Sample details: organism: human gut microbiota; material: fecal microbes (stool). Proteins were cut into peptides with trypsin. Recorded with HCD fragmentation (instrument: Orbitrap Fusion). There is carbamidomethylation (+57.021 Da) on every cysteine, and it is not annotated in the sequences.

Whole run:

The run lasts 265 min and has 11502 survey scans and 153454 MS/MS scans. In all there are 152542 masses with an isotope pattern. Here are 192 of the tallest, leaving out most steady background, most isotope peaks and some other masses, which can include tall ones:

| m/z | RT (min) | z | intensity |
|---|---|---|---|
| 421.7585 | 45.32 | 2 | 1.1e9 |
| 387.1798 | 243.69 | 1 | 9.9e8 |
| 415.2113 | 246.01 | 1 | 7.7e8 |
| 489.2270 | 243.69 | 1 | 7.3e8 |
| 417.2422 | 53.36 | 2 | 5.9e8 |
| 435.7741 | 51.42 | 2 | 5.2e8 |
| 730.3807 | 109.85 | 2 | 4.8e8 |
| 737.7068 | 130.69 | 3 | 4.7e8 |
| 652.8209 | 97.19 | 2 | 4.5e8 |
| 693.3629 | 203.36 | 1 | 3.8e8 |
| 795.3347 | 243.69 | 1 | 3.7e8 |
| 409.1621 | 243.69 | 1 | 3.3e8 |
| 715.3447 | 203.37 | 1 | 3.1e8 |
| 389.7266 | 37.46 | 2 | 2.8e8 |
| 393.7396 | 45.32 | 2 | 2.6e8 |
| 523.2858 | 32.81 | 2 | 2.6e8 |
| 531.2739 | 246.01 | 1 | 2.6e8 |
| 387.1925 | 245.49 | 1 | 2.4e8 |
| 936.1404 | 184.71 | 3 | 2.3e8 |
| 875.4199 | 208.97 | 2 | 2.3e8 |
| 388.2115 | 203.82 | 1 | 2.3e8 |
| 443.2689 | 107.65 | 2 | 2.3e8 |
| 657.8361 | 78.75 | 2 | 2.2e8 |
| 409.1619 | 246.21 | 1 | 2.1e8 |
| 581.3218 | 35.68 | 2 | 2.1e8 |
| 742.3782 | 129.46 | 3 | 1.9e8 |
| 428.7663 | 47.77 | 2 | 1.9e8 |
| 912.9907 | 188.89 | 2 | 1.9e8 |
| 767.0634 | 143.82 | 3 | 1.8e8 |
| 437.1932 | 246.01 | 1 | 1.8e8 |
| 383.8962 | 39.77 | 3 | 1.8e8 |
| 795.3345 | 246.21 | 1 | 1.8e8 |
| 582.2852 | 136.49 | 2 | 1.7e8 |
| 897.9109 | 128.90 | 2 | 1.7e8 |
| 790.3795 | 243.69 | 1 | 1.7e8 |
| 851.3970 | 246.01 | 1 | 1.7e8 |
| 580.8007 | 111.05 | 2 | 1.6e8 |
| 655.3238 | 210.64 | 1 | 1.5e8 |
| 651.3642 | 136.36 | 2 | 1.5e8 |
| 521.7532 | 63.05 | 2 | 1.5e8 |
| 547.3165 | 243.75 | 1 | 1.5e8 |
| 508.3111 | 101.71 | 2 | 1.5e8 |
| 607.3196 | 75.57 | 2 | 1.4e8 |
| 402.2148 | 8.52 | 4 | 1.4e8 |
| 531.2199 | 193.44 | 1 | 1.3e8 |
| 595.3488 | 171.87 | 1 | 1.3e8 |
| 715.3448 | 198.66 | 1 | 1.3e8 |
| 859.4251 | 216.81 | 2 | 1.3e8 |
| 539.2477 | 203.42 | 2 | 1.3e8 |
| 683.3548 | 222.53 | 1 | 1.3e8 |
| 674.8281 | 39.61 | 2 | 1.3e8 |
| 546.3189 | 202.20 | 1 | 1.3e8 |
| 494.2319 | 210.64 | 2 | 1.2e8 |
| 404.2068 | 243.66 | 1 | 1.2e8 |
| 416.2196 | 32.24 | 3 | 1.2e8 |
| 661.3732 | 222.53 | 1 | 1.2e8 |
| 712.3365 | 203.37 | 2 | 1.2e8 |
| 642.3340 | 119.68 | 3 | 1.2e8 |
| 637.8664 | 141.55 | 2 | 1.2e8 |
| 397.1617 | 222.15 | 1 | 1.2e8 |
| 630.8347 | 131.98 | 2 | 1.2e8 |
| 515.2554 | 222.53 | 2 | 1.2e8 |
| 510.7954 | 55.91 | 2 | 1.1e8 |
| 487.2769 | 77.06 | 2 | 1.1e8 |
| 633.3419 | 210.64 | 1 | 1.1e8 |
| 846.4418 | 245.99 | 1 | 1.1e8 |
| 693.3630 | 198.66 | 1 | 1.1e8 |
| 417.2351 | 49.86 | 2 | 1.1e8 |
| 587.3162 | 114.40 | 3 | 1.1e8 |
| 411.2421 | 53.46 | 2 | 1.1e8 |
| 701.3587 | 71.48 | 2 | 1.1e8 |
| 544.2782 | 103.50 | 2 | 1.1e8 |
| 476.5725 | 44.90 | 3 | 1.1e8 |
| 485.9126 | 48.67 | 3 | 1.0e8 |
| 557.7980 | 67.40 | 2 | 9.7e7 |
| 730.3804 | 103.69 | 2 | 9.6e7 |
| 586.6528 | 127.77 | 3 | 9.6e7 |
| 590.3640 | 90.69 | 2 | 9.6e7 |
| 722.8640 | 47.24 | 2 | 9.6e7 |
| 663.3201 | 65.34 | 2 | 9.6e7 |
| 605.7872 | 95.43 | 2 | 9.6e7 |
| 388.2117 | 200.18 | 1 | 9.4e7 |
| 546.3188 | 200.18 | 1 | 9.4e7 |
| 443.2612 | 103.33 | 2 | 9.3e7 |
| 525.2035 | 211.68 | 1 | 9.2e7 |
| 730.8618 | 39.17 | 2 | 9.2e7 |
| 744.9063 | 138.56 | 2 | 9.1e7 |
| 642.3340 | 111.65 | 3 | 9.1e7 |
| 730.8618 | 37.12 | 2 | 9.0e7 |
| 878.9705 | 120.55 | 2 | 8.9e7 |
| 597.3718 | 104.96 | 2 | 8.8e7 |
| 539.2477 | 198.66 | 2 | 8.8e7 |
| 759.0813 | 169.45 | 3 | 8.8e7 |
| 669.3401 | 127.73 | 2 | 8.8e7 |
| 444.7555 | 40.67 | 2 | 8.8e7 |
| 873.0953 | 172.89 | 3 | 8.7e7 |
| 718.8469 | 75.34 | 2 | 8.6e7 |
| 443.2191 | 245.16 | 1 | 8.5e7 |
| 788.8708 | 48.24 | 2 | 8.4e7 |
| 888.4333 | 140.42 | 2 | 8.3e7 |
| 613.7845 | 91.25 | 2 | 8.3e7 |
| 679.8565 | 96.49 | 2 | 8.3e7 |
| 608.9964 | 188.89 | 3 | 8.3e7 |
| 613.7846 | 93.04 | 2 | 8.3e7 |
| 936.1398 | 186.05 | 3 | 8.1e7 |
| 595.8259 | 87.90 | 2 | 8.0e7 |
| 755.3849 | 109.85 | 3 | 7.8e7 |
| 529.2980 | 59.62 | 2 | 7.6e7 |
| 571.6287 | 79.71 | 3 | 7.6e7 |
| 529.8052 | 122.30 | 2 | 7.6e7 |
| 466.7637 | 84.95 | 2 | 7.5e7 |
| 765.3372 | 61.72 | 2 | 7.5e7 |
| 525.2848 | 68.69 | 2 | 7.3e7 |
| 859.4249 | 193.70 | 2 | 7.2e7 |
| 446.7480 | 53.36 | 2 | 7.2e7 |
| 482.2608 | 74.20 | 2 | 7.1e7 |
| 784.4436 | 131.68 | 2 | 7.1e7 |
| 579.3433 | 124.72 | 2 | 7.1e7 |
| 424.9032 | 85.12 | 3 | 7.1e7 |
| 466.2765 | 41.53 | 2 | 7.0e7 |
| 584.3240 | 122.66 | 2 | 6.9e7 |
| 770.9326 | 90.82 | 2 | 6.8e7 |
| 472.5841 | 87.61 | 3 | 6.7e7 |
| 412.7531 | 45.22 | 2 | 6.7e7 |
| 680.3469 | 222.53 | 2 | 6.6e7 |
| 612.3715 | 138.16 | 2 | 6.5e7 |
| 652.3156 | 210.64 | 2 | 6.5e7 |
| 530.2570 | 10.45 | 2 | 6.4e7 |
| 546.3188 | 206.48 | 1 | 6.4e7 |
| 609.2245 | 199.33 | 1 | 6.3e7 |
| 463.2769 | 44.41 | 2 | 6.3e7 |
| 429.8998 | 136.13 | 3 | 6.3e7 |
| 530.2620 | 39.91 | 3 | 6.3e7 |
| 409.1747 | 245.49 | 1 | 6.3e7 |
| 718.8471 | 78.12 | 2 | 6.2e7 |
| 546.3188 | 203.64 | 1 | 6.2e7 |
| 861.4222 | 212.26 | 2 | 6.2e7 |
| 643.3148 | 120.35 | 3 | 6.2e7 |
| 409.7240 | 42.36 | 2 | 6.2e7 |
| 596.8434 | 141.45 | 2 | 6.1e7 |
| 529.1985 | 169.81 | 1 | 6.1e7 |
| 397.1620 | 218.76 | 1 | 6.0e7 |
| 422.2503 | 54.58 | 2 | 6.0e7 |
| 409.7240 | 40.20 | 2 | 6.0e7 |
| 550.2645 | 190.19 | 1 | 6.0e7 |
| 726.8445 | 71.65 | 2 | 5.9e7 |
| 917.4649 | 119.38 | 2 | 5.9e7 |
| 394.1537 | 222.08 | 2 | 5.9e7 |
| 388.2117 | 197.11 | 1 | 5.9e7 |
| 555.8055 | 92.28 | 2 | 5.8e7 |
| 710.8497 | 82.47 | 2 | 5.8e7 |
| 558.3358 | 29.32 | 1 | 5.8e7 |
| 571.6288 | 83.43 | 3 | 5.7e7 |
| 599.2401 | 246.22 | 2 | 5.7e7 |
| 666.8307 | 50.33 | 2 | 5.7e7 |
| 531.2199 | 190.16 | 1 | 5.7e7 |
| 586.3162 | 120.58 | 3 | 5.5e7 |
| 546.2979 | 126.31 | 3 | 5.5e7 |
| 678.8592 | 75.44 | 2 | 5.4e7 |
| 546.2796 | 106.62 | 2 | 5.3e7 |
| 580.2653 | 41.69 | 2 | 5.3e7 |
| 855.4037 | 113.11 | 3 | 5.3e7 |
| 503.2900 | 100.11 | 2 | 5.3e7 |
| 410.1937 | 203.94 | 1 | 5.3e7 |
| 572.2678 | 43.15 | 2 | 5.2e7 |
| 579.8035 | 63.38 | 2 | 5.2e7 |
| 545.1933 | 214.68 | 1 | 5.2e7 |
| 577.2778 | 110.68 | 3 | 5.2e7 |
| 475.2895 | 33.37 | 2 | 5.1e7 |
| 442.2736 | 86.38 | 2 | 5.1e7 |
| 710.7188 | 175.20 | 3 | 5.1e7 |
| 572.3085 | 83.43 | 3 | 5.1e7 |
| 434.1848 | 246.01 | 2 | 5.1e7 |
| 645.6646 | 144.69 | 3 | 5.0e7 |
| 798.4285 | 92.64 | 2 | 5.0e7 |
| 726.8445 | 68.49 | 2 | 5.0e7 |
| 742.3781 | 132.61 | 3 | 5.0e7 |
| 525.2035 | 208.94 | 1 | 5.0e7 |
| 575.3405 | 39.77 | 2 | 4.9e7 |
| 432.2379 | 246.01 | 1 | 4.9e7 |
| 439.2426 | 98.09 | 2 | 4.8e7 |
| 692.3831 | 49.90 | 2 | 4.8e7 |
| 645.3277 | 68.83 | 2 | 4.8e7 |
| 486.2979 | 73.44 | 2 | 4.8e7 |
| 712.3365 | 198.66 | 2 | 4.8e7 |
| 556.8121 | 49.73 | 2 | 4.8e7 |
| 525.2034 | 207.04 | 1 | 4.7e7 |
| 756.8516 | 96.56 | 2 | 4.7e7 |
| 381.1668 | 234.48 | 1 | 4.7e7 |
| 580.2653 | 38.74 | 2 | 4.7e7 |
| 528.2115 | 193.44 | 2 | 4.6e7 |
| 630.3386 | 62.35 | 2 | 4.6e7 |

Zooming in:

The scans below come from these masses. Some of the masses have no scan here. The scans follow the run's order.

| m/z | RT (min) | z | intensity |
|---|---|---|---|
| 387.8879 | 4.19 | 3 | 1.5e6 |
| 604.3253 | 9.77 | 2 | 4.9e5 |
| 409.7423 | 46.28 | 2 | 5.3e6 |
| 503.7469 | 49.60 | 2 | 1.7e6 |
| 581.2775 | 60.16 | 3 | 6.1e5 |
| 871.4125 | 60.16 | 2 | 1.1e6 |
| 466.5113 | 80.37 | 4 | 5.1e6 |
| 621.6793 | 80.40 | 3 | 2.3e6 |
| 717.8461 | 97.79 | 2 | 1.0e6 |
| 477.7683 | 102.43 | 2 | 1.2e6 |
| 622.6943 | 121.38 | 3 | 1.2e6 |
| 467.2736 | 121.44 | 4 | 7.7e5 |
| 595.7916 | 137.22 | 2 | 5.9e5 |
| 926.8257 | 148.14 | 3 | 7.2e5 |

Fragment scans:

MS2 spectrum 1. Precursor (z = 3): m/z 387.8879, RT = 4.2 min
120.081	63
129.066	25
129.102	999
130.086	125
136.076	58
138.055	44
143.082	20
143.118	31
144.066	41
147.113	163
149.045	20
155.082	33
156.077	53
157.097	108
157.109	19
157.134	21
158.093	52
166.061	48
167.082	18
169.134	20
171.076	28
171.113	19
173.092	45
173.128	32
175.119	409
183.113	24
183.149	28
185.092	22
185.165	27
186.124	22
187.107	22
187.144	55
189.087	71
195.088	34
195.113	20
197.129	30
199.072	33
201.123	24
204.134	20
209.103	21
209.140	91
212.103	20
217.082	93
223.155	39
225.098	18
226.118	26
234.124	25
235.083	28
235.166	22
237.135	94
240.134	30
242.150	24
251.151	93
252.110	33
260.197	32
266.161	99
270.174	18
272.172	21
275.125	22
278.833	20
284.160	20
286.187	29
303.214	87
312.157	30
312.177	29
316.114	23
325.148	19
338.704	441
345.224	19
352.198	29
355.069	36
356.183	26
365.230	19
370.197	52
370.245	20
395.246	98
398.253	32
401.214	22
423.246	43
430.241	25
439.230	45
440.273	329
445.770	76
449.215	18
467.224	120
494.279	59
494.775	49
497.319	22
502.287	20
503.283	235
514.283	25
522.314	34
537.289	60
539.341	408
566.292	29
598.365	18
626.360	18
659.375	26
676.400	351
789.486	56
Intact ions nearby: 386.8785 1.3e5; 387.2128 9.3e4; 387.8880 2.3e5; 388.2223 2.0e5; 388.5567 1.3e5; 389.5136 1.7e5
Fragment matches:
* 129.10 = a2
* 157.10 = b2
* 157.11 = y1-H2O
* 158.09 = y1-NH3
* 175.12 = y1
* 189.09 = internal DT-CO
* 199.07 = internal DT-H2O
* 209.14 = internal HV-CO
* 217.08 = internal DT
* 223.16 = internal IH-CO
* 237.14 = internal HV
* 251.15 = internal IH
* 266.16 = internal HK
* 270.17 = y4^2+
* 286.19 = y2-NH3
* 303.21 = y2
* 312.16 = b6^2+
* 338.70 = y5^2+
* 352.20 = internal TIH
* 365.23 = internal VHK
* 395.25 = y6^2+
* 423.25 = y3-NH3
* 440.27 = y3
* 445.77 = y7^2+
* 467.22 = internal DTIH
* 494.78 = y8-NH3^2+
* 502.29 = internal HVHK
* 503.28 = y8^2+
* 522.31 = y4-NH3
* 539.34 = y4
* 659.38 = y5-NH3
* 676.40 = y5
* 789.49 = y6
Possible peptides:
* GVDTIHVHKR (0.99)

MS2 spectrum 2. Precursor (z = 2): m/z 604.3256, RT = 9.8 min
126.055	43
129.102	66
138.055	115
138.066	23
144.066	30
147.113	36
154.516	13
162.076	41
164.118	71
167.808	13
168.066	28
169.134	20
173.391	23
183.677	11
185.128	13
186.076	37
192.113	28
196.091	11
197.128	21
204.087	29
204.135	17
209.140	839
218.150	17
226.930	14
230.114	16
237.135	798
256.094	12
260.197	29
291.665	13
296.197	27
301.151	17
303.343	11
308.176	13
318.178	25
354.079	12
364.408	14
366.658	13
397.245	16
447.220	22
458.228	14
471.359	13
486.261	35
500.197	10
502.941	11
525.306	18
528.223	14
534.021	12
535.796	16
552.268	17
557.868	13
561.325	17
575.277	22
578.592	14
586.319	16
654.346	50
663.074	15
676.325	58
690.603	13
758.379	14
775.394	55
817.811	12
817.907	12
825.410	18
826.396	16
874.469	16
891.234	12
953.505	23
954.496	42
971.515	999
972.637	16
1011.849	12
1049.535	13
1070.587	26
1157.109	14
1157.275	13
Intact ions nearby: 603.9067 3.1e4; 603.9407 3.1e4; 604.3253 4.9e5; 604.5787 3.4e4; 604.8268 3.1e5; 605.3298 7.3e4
Fragment matches:
* 129.10 = y1-H2O
* 147.11 = y1
* 169.13 = internal VP-CO
* 197.13 = internal VP
* 209.14 = a2
* 230.11 = internal TQ
* 237.14 = b2
* 296.20 = internal VPV
* 301.15 = y3-NH3
* 318.18 = y3
* 397.25 = internal PVVT
* 447.22 = y4
* 458.23 = internal VTQE
* 486.26 = y9^2+
* 525.31 = internal PVVTQ
* 535.80 = y10^2+
* 575.28 = y5
* 654.35 = internal PVVTQE
* 676.33 = y6
* 775.39 = y7
* 874.47 = y8
* 953.51 = y9-H2O
* 954.50 = y9-NH3
* 971.52 = y9
* 1070.59 = y10
Possible peptides:
* HVPVVTQEGNK (0.99)

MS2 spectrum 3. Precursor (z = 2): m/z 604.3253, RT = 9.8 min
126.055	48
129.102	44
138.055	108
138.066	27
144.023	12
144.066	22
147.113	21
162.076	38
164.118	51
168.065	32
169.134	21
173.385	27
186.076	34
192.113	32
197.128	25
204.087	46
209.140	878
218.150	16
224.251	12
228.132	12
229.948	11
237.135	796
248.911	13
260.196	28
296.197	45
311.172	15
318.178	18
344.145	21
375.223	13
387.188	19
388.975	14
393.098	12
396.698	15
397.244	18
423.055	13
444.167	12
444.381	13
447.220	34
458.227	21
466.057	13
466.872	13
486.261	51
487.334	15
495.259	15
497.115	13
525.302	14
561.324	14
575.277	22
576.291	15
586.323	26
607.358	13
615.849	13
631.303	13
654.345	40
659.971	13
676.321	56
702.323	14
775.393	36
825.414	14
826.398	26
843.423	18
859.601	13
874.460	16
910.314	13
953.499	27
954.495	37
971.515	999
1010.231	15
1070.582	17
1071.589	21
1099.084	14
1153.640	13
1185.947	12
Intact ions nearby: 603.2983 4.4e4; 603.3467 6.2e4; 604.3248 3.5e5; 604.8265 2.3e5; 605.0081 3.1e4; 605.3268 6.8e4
Same precursor as scan 2 and at about the same time. Shared peaks include scan 2's y4, y5, y6, y7, y8, y9, y9^2+ and y10.
Fragment matches:
* 129.10 = y1-H2O
* 147.11 = y1
* 169.13 = internal VP-CO
* 197.13 = internal VP
* 209.14 = a2
* 237.14 = b2
* 296.20 = internal VPV
* 318.18 = y3
* 397.24 = internal PVVT
* 447.22 = y4
* 458.23 = internal VTQE
* 486.26 = y9^2+
* 525.30 = internal PVVTQ
* 575.28 = y5
* 654.35 = internal PVVTQE
* 676.32 = y6
* 775.39 = y7
* 874.46 = y8
* 953.50 = y9-H2O
* 954.50 = y9-NH3
* 971.52 = y9
* 1070.58 = y10
* 1071.59 = y10 13C
Possible peptides:
* HVPVVTQEGNK (0.99)

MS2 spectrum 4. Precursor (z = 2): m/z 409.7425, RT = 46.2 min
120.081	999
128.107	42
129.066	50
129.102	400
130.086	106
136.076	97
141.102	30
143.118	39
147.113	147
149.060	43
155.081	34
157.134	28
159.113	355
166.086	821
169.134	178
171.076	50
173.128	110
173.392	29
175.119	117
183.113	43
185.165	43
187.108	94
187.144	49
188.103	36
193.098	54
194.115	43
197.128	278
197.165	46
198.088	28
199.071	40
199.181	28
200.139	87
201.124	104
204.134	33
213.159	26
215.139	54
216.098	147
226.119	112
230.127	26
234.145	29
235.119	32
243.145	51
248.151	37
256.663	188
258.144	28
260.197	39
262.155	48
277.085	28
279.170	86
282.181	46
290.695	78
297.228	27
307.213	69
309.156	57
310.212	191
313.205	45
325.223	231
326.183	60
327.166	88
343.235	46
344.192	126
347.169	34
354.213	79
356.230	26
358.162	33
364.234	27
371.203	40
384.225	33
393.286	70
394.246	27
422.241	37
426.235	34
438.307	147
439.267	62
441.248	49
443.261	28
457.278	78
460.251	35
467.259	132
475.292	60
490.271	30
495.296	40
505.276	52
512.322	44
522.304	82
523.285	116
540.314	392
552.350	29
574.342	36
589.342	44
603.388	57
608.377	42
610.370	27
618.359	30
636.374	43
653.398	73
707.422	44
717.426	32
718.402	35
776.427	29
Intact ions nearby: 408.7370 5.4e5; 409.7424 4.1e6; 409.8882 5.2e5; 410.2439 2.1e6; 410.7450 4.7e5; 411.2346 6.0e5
Fragment matches:
* 120.08 = immonium F
* 166.09 = y1
* 188.10 = a2
* 198.09 = b2-H2O
* 199.07 = b2-NH3
* 216.10 = b2
* 279.17 = y2
* 310.21 = internal PVI
* 325.22 = internal KPV
* 326.18 = b3-H2O
* 327.17 = b3-NH3
* 344.19 = b3
* 438.31 = internal KPVI
* 439.27 = internal NKPV
* 441.25 = b4
* 457.28 = y4-H2O
* 475.29 = y4
* 512.32 = a5
* 522.30 = b5-H2O
* 523.29 = b5-NH3
* 540.31 = b5
* 603.39 = y5
* 636.37 = b6-NH3
* 653.40 = b6
* 717.43 = y6
Possible peptides:
* TNKPVIF (0.99)

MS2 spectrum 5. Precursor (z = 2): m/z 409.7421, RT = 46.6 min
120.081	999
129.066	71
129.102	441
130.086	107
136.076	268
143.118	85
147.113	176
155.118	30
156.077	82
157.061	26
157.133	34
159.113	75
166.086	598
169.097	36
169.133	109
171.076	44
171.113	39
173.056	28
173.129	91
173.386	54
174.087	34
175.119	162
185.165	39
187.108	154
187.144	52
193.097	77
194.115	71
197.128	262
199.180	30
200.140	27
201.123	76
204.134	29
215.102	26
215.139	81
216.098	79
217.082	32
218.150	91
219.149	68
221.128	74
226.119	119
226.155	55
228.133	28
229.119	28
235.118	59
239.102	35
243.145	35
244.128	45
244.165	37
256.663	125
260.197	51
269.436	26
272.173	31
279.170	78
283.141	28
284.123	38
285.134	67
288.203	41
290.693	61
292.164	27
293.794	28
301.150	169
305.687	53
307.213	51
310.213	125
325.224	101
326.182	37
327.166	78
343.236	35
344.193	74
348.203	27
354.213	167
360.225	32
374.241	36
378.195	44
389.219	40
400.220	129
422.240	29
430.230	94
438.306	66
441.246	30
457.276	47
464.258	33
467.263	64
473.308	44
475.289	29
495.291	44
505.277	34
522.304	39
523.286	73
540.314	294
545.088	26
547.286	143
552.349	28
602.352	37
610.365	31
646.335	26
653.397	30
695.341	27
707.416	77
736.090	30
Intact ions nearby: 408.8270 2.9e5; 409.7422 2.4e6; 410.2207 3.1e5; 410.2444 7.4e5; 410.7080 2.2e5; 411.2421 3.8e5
The same precursor as scan 4 and at about the same time. Recurring here: that scan's b2, b3, b4, b5, b6, y1, y2 and y4.
Fragment matches:
* 120.08 = immonium F
* 166.09 = y1
* 216.10 = b2
* 221.13 = b4^2+
* 279.17 = y2
* 310.21 = internal PVI
* 325.22 = internal KPV
* 326.18 = b3-H2O
* 327.17 = b3-NH3
* 344.19 = b3
* 360.23 = y3-H2O
* 438.31 = internal KPVI
* 441.25 = b4
* 475.29 = y4
* 522.30 = b5-H2O
* 523.29 = b5-NH3
* 540.31 = b5
* 653.40 = b6
Possible peptides:
* TNKPVIF (0.85)

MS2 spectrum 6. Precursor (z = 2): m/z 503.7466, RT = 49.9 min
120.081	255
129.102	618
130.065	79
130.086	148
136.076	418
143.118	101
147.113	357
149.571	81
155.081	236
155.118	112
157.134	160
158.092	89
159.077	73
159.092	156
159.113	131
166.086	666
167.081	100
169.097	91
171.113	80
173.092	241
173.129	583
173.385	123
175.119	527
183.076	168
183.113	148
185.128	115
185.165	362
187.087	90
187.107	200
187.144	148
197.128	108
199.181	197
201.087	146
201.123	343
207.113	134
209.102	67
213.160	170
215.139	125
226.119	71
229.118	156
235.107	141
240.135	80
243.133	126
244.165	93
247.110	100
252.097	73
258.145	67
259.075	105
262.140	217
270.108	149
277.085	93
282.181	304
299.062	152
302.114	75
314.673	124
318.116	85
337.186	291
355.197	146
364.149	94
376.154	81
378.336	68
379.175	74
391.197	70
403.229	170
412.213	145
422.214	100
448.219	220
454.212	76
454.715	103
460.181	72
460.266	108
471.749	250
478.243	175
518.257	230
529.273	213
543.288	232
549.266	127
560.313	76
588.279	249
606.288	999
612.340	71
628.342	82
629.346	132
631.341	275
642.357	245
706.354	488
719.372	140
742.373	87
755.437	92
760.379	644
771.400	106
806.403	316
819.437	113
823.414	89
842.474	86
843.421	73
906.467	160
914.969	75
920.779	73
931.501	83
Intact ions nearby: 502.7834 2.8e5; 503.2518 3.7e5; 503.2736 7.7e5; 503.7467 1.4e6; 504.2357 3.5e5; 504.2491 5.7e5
Fragment matches:
* 129.10 = y1-H2O
* 130.09 = y1-NH3
* 147.11 = y1
* 159.09 = immonium W
* 173.09 = a2
* 183.08 = b2-H2O
* 201.09 = b2
* 240.14 = internal SIG-H2O
* 258.15 = internal SIG
* 262.14 = y2
* 270.11 = b3-H2O
* 448.22 = y3
* 460.18 = internal GTWD
* 549.27 = y4
* 588.28 = y5-H2O
* 606.29 = y5
* 719.37 = y6
* 806.40 = y7
Possible peptides:
* EASIGTWDK (0.99)

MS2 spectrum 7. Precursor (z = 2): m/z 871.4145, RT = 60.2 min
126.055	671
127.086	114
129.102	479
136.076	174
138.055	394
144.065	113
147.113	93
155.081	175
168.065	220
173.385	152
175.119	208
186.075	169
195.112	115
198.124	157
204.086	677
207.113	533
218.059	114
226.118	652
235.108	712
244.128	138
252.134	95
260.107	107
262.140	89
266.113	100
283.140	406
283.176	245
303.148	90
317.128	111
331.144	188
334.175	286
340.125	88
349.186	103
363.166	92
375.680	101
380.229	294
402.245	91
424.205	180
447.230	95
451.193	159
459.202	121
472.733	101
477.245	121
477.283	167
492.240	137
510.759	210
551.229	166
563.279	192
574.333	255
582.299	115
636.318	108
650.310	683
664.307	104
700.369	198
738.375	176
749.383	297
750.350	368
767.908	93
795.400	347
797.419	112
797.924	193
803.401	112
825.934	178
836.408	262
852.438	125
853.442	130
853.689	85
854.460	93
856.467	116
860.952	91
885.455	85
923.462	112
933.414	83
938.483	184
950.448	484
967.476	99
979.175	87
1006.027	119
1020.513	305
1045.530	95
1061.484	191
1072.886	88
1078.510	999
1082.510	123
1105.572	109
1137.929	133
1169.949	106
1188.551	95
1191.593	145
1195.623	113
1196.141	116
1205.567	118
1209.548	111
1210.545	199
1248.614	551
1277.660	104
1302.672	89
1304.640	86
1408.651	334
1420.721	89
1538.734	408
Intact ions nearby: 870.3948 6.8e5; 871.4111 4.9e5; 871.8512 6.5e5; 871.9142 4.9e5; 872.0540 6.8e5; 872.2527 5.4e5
Fragment matches:
* 136.08 = immonium Y
* 175.12 = y1
* 207.11 = a2
* 235.11 = b2
* 317.13 = internal VCG
* 331.14 = internal CGI
* 334.18 = b3
* 459.20 = internal CGIQ
* 492.24 = y2
* 551.23 = b5
* 563.28 = y3
* 636.32 = a6
* 650.31 = y4
* 664.31 = b6
* 749.38 = y5
* 836.41 = y6
* 933.41 = y7-NH3
* 950.45 = y7
* 1061.48 = y8-NH3
* 1078.51 = y8
* 1191.59 = y9
* 1248.61 = y10
* 1408.65 = y11
Possible peptides:
* AYVCGIQNSVSAN(+203.08)R (0.90)

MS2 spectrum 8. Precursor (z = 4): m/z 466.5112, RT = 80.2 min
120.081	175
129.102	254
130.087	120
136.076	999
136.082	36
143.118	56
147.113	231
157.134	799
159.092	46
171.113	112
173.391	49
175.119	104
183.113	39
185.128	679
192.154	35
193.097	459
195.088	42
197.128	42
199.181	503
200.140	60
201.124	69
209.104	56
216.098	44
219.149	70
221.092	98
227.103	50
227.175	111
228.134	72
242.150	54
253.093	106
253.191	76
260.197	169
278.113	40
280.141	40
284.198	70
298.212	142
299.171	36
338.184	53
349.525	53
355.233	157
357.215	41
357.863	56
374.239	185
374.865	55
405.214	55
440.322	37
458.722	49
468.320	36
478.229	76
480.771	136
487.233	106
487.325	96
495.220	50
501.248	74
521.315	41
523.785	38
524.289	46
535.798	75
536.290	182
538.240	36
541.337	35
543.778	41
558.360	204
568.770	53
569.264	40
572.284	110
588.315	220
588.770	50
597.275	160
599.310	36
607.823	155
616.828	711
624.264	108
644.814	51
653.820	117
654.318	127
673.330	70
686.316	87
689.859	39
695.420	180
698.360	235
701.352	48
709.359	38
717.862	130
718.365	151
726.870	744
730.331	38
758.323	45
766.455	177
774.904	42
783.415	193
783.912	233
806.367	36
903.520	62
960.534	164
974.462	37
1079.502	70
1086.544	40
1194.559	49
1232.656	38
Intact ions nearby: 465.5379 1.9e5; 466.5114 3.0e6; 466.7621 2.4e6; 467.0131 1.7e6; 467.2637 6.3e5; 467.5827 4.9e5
Fragment matches:
* 129.10 = y1-H2O
* 130.09 = y1-NH3
* 136.08 = immonium Y
* 143.12 = internal IG-CO
* 147.11 = y1
* 157.13 = a2
* 171.11 = internal IG
* 185.13 = b2
* 193.10 = internal GY-CO
* 195.09 = internal GH
* 199.18 = internal II-CO
* 200.14 = internal LN-CO
* 209.10 = internal HA
* 216.10 = internal SQ
* 221.09 = internal GY
* 227.18 = internal II
* 228.13 = internal LN
* 260.20 = y2
* 278.11 = internal GYG
* 280.14 = internal AHA
* 284.20 = internal IIG
* 298.21 = b3
* 299.17 = internal ALN
* 355.23 = internal AIIG
* 357.22 = y3-NH3
* 374.24 = y3
* 440.32 = a5
* 468.32 = b5
* 480.77 = y9^2+
* 487.33 = y4
* 536.29 = y10-NH3^2+
* 541.34 = y5-NH3
* 558.36 = y5
* 588.32 = y11^2+
* 607.82 = y12-H2O^2+
* 616.83 = y12^2+
* 695.42 = y6
* 698.36 = y13^2+
* 717.86 = y14-H2O^2+
* 718.37 = y14-NH3^2+
* 726.87 = y14^2+
* 766.46 = y7
* 774.90 = y15-NH3^2+
* 783.42 = y15^2+
* 783.91 = y15^2+ 13C
* 903.52 = y8
* 960.53 = y9
* 1232.66 = y12
Possible peptides:
* IAIIGYGSQGHAHALNLK (0.99)

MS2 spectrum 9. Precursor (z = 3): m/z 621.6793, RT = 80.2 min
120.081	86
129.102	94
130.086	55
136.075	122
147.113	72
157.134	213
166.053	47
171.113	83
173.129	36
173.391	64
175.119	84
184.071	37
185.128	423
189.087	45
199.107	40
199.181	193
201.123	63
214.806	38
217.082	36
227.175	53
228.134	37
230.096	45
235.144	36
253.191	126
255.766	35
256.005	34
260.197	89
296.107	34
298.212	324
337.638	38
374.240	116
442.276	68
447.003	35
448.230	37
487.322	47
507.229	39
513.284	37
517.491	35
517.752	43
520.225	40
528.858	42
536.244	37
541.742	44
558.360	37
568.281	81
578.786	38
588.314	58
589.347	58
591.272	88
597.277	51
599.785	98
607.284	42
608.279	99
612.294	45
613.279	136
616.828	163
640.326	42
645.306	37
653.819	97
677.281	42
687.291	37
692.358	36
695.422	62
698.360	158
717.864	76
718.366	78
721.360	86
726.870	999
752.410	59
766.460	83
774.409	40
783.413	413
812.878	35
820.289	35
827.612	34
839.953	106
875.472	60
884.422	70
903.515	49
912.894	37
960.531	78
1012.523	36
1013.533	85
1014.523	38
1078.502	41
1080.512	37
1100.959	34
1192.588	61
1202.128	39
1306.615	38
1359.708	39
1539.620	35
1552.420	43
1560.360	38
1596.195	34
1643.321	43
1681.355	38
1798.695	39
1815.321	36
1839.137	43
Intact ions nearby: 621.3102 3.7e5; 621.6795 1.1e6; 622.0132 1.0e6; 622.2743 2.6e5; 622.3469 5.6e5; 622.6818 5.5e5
Same neutral mass as scan 8, in a different charge state and at about the same time. Shared peaks include that scan's y6, y7, y8, y11^2+, y12^2+, y13^2+, y14^2+ and y15^2+.
Fragment matches:
* 129.10 = y1-H2O
* 130.09 = y1-NH3
* 136.08 = immonium Y
* 147.11 = y1
* 157.13 = a2
* 171.11 = internal IG
* 185.13 = b2
* 199.18 = internal II-CO
* 227.18 = internal II
* 228.13 = internal LN
* 260.20 = y2
* 298.21 = b3
* 374.24 = y3
* 487.32 = y4
* 558.36 = y5
* 588.31 = y11^2+
* 616.83 = y12^2+
* 695.42 = y6
* 698.36 = y13^2+
* 717.86 = y14-H2O^2+
* 718.37 = y14-H2O^2+ 13C
* 726.87 = y14^2+
* 766.46 = y7
* 774.41 = y15-H2O^2+
* 783.41 = y15^2+
* 839.95 = y16^2+
* 875.47 = y17^2+
* 903.52 = y8
Possible peptides:
* IAIIGYGSQGHAHALNLK (0.99)

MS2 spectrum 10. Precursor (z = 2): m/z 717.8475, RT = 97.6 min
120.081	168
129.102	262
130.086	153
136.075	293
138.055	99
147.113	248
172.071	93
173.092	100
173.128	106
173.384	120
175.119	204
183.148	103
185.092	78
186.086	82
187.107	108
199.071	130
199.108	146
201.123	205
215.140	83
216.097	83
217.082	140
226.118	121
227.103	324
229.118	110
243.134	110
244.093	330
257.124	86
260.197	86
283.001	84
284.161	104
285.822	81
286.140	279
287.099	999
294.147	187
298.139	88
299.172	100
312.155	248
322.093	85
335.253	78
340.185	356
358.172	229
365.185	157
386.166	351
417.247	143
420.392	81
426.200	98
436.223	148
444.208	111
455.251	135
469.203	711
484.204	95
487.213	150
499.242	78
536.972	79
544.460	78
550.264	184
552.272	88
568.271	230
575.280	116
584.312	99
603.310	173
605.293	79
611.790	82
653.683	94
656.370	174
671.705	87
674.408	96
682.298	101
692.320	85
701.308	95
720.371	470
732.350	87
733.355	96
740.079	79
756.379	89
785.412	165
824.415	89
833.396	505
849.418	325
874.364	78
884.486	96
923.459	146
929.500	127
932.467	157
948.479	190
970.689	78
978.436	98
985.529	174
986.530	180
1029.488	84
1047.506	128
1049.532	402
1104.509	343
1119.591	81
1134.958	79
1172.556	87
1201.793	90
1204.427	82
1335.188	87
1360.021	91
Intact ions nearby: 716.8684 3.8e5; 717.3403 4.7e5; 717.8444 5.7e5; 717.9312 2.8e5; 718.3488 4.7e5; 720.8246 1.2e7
Fragment matches:
* 175.12 = y1
* 199.07 = b2-H2O
* 217.08 = b2
* 312.16 = b3-H2O
* 358.17 = y6-NH3^2+
* 417.25 = y3
* 484.20 = b5-H2O
* 603.31 = y5
* 732.35 = y6
* 733.36 = y6 13C
* 833.40 = y7
* 932.47 = y8
* 1029.49 = y9-H2O
* 1047.51 = y9
* 1104.51 = y10
Possible peptides:
* ESIGDVTEADLER isolated at M+1 (0.90)

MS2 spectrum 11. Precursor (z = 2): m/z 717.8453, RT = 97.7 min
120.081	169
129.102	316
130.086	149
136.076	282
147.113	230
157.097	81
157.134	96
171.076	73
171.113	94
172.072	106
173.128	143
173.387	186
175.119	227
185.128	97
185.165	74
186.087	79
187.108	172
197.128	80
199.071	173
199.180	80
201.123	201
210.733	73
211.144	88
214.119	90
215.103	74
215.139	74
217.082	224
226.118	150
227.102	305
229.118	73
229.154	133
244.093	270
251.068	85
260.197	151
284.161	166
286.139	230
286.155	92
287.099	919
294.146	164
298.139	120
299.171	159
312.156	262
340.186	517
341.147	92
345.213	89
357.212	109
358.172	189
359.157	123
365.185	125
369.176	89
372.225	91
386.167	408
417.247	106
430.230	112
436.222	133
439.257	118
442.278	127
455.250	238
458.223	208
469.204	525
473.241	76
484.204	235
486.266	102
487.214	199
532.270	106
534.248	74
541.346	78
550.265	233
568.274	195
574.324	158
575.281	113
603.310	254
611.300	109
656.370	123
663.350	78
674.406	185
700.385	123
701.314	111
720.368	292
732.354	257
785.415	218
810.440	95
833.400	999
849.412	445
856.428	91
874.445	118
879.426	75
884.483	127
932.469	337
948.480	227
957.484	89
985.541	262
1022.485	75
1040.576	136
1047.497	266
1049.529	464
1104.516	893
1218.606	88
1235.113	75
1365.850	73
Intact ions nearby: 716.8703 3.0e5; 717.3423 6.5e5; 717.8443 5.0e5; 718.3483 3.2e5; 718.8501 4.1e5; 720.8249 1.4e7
Fragment matches:
* 175.12 = y1
* 199.07 = b2-H2O
* 217.08 = b2
* 286.14 = internal IGD
* 312.16 = b3-H2O
* 369.18 = b4-H2O
* 417.25 = y3
* 458.22 = y8-NH3^2+
* 484.20 = b5-H2O
* 532.27 = y4
* 603.31 = y5
* 732.35 = y6
* 833.40 = y7
* 932.47 = y8
* 1047.50 = y9
* 1104.52 = y10
Possible peptides:
* ESIGDVTEADLER isolated at M+1 (0.99)

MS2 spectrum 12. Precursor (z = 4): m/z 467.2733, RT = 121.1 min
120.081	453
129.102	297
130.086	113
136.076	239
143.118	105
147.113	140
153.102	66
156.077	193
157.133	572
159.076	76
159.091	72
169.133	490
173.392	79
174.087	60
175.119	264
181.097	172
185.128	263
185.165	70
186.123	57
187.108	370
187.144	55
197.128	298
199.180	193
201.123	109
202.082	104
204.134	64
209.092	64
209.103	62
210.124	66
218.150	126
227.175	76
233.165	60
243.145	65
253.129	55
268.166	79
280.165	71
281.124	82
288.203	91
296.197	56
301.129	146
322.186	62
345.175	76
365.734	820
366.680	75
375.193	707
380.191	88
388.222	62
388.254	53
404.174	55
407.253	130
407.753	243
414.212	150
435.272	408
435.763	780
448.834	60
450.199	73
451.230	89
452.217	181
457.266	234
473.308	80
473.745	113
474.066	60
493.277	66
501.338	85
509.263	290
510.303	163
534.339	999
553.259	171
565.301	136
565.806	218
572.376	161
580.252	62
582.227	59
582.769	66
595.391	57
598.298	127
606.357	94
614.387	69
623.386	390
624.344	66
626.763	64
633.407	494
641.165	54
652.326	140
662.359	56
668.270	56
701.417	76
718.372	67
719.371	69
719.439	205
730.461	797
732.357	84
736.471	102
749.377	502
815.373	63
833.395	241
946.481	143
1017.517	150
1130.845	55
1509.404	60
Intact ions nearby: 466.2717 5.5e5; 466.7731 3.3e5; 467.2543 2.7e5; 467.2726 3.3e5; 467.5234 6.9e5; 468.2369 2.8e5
Fragment matches:
* 129.10 = y1-H2O
* 130.09 = y1-NH3
* 147.11 = y1
* 201.12 = y2-NH3
* 218.15 = y2
* 243.15 = b2
* 322.19 = b3-H2O
* 435.27 = b4-H2O
* 473.75 = y8^2+
* 493.28 = b5-NH3
* 509.26 = y9^2+
* 510.30 = b5
* 565.81 = y10^2+
* 595.39 = a6
* 606.36 = b6-NH3
* 623.39 = b6
* 718.37 = y6
* 719.44 = b7-NH3
* 736.47 = b7
* 833.40 = y7
* 946.48 = y8
* 1017.52 = y9
Possible peptides:
* KNPLGLIIALDENKEAK (0.98)
Probably mixed in: AHLEFVEVLNVK, 3+, precursor 466.60. Ions: b2 209.10, b4 451.23, y4 473.31, y5 572.38, b5 598.30, y6 701.42

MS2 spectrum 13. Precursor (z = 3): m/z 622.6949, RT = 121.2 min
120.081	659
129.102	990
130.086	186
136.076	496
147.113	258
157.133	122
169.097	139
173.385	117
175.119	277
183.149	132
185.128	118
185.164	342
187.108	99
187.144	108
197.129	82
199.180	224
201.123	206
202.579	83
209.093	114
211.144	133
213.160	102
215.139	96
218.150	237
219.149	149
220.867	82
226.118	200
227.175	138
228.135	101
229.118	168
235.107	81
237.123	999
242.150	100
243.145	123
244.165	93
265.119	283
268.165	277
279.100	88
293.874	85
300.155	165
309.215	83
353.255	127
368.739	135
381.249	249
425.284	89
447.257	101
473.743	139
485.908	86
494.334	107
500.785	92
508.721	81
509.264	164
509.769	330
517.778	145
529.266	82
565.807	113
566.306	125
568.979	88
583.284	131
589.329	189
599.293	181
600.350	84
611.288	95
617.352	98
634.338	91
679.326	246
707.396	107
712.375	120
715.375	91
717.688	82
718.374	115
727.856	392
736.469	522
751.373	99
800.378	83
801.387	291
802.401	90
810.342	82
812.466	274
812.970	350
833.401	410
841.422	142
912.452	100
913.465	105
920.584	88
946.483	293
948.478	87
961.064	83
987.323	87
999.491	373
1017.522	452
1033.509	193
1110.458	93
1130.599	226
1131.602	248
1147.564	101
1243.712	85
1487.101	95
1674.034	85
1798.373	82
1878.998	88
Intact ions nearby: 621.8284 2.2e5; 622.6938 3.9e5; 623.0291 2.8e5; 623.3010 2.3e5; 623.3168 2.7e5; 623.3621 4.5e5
Same neutral mass as scan 12, in a different charge state and at about the same time. Shared peaks include that scan's y2, y6, y7, y8, y8^2+, y9, y9^2+ and y10^2+.
Fragment matches:
* 129.10 = y1-H2O
* 130.09 = y1-NH3
* 147.11 = y1
* 201.12 = y2-NH3
* 218.15 = y2
* 226.12 = b2-NH3
* 243.15 = b2
* 268.17 = internal PLG
* 300.16 = internal ALD
* 368.74 = b7^2+
* 381.25 = internal PLGL
* 425.28 = b8^2+
* 473.74 = y8^2+
* 494.33 = internal PLGLI
* 509.26 = y9^2+
* 565.81 = y10^2+
* 566.31 = y10^2+ 13C
* 589.33 = y5
* 707.40 = y13^2+
* 718.37 = y6
* 736.47 = b7
* 812.47 = y15^2+
* 812.97 = y15^2+ 13C
* 833.40 = y7
* 920.58 = b9
* 946.48 = y8
* 1017.52 = y9
* 1130.60 = y10
* 1131.60 = y10 13C
Possible peptides:
* KNPLGLIIALDENKEAK (0.99)

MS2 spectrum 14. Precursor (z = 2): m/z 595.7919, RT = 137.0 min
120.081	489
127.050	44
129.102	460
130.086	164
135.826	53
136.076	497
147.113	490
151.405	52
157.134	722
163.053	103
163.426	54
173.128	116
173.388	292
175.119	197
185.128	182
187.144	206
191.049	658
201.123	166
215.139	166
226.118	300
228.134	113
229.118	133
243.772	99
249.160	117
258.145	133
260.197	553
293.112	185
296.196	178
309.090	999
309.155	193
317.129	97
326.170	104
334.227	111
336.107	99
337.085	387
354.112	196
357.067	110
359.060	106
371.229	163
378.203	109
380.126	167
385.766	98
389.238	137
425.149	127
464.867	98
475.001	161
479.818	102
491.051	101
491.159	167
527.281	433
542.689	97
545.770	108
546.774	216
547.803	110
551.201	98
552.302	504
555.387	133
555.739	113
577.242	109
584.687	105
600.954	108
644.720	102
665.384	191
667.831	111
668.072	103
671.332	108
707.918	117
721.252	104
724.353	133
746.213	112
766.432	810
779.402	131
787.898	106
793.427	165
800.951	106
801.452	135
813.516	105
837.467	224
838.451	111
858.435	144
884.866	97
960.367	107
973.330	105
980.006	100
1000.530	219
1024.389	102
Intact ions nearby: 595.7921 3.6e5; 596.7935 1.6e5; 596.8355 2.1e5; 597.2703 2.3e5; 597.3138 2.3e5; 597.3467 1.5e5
Fragment matches:
* 129.10 = y1-H2O
* 130.09 = y1-NH3
* 136.08 = immonium Y
* 147.11 = y1
* 163.05 = a1
* 191.05 = b1
* 260.20 = y2
* 354.11 = b2
* 371.23 = y3-H2O
* 378.20 = internal TIY
* 389.24 = y3
* 425.15 = b3
* 552.30 = y4
* 665.38 = y5
* 766.43 = y6
* 837.47 = y7
* 1000.53 = y8
Possible peptides:
* (+43.01)-M(+15.99)YATIYELK (0.90)

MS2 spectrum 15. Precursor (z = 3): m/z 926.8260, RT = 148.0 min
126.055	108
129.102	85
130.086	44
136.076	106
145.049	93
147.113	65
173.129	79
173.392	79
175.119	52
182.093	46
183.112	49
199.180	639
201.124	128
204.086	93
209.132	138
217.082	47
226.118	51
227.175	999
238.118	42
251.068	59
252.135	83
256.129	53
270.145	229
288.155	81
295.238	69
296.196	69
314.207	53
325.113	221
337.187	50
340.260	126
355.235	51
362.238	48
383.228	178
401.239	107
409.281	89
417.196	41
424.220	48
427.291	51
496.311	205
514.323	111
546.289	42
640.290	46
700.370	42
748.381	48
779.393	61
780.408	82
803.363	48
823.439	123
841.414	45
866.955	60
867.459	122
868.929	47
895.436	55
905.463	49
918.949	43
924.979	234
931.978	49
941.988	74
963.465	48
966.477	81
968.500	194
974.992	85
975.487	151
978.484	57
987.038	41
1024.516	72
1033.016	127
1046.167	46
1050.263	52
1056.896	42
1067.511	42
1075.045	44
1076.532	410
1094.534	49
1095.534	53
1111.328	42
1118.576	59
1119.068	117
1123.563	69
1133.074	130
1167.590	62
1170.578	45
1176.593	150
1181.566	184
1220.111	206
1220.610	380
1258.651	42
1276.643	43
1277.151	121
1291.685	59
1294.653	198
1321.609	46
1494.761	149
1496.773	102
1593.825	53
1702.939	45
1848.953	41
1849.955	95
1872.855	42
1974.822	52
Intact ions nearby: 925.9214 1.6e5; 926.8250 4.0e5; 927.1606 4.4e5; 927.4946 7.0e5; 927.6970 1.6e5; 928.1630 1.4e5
Fragment matches:
* 129.10 = y1-H2O
* 130.09 = y1-NH3
* 147.11 = y1
* 173.13 = internal IS-CO
* 183.11 = internal IS-H2O
* 199.18 = a2
* 201.12 = internal IS
* 217.08 = internal SE
* 227.18 = b2
* 238.12 = internal SPA-H2O
* 256.13 = internal SPA
* 270.15 = internal ISS-H2O
* 288.16 = internal ISS
* 296.20 = internal LIS-H2O
* 314.21 = internal LIS
* 340.26 = b3
* 362.24 = y3
* 401.24 = internal LISS
* 409.28 = b4-H2O
* 417.20 = internal SLSE
* 427.29 = b4
* 496.31 = b5-H2O
* 514.32 = b5
* 780.41 = y5
* 895.44 = y6
* 924.98 = y16^2+
* 966.48 = y7
* 968.50 = y17^2+
* 1033.02 = y18^2+
* 1076.53 = y19^2+
* 1094.53 = y8
* 1095.53 = y8 13C
* 1133.07 = y20^2+
* 1167.59 = y21-H2O^2+
* 1176.59 = y21^2+
* 1181.57 = y9
* 1220.11 = y22^2+
* 1220.61 = y22^2+ 13C
* 1276.64 = y23^2+
* 1277.15 = y23^2+ 13C
* 1294.65 = y10
* 1494.76 = y12
* 1593.83 = y13
* 1848.95 = y16
Possible peptides:
* LLISSLSESPASVSILSQADN(+203.08)TSKK (0.70)
* LLISSLSESPASVSILSQADNT(+203.08)SKK (0.20)

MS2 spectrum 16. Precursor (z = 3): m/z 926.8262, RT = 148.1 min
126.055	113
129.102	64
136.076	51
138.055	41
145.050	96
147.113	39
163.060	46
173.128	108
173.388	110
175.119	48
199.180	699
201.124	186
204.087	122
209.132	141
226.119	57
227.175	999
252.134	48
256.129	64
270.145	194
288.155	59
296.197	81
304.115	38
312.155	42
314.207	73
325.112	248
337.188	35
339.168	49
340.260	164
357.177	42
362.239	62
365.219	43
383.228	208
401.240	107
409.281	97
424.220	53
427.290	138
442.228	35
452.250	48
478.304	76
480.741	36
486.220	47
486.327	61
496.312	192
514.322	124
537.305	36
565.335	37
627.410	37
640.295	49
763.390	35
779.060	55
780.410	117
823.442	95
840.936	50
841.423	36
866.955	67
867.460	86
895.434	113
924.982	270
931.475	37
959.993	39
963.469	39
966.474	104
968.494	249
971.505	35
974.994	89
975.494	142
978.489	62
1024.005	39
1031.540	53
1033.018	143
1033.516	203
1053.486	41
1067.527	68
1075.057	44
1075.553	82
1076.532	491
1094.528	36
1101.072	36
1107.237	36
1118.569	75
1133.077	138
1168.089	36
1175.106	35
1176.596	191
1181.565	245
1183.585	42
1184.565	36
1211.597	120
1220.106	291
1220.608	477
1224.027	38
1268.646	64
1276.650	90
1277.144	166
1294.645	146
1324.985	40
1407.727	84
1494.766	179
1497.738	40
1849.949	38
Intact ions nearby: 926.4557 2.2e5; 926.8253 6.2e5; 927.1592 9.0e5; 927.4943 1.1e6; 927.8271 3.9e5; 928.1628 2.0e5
Fragment matches:
* 129.10 = y1-H2O
* 147.11 = y1
* 173.13 = internal IS-CO
* 199.18 = a2
* 201.12 = internal IS
* 227.18 = b2
* 256.13 = internal SPA
* 270.15 = internal ISS-H2O
* 288.16 = internal ISS
* 296.20 = internal LIS-H2O
* 304.12 = internal SES
* 314.21 = internal LIS
* 340.26 = b3
* 362.24 = y3
* 401.24 = internal LISS
* 409.28 = b4-H2O
* 427.29 = b4
* 442.23 = internal PASVS
* 486.33 = a5
* 496.31 = b5-H2O
* 514.32 = b5
* 627.41 = b6
* 763.39 = y5-NH3
* 780.41 = y5
* 840.94 = y14^2+
* 895.43 = y6
* 924.98 = y16^2+
* 959.99 = y17-NH3^2+
* 966.47 = y7
* 968.49 = y17^2+
* 1024.01 = y18-H2O^2+
* 1033.02 = y18^2+
* 1033.52 = y18^2+ 13C
* 1067.53 = y19-H2O^2+
* 1076.53 = y19^2+
* 1094.53 = y8
* 1133.08 = y20^2+
* 1168.09 = y21-NH3^2+
* 1176.60 = y21^2+
* 1181.57 = y9
* 1211.60 = y22-NH3^2+
* 1220.11 = y22^2+
* 1220.61 = y22^2+ 13C
* 1276.65 = y23^2+
* 1277.14 = y23^2+ 13C
* 1294.65 = y10
* 1407.73 = y11
* 1494.77 = y12
Possible peptides:
* LLISSLSESPASVSILSQADN(+203.08)TSKK (0.70)
* LLISSLSESPASVSILSQADNT(+203.08)SKK (0.20)

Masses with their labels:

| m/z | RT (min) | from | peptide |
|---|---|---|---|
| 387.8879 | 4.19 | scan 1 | GVDTIHVHKR |
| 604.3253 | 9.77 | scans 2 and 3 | HVPVVTQEGNK |
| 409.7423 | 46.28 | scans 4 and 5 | TNKPVIF |
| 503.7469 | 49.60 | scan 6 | EASIGTWDK |
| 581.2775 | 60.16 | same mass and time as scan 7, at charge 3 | AYVCGIQNSVSAN(+203.08)R |
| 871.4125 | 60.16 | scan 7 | AYVCGIQNSVSAN(+203.08)R |
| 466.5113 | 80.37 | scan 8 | IAIIGYGSQGHAHALNLK |
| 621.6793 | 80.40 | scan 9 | IAIIGYGSQGHAHALNLK |
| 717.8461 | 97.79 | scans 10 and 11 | ESIGDVTEADLER isolated at M+1 |
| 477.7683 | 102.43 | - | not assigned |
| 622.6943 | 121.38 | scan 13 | KNPLGLIIALDENKEAK |
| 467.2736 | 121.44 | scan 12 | KNPLGLIIALDENKEAK |
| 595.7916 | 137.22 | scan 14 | (+43.01)-M(+15.99)YATIYELK |
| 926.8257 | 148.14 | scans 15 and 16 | LLISSLSESPASVSILSQADN(+203.08)TSKK (site uncertain) |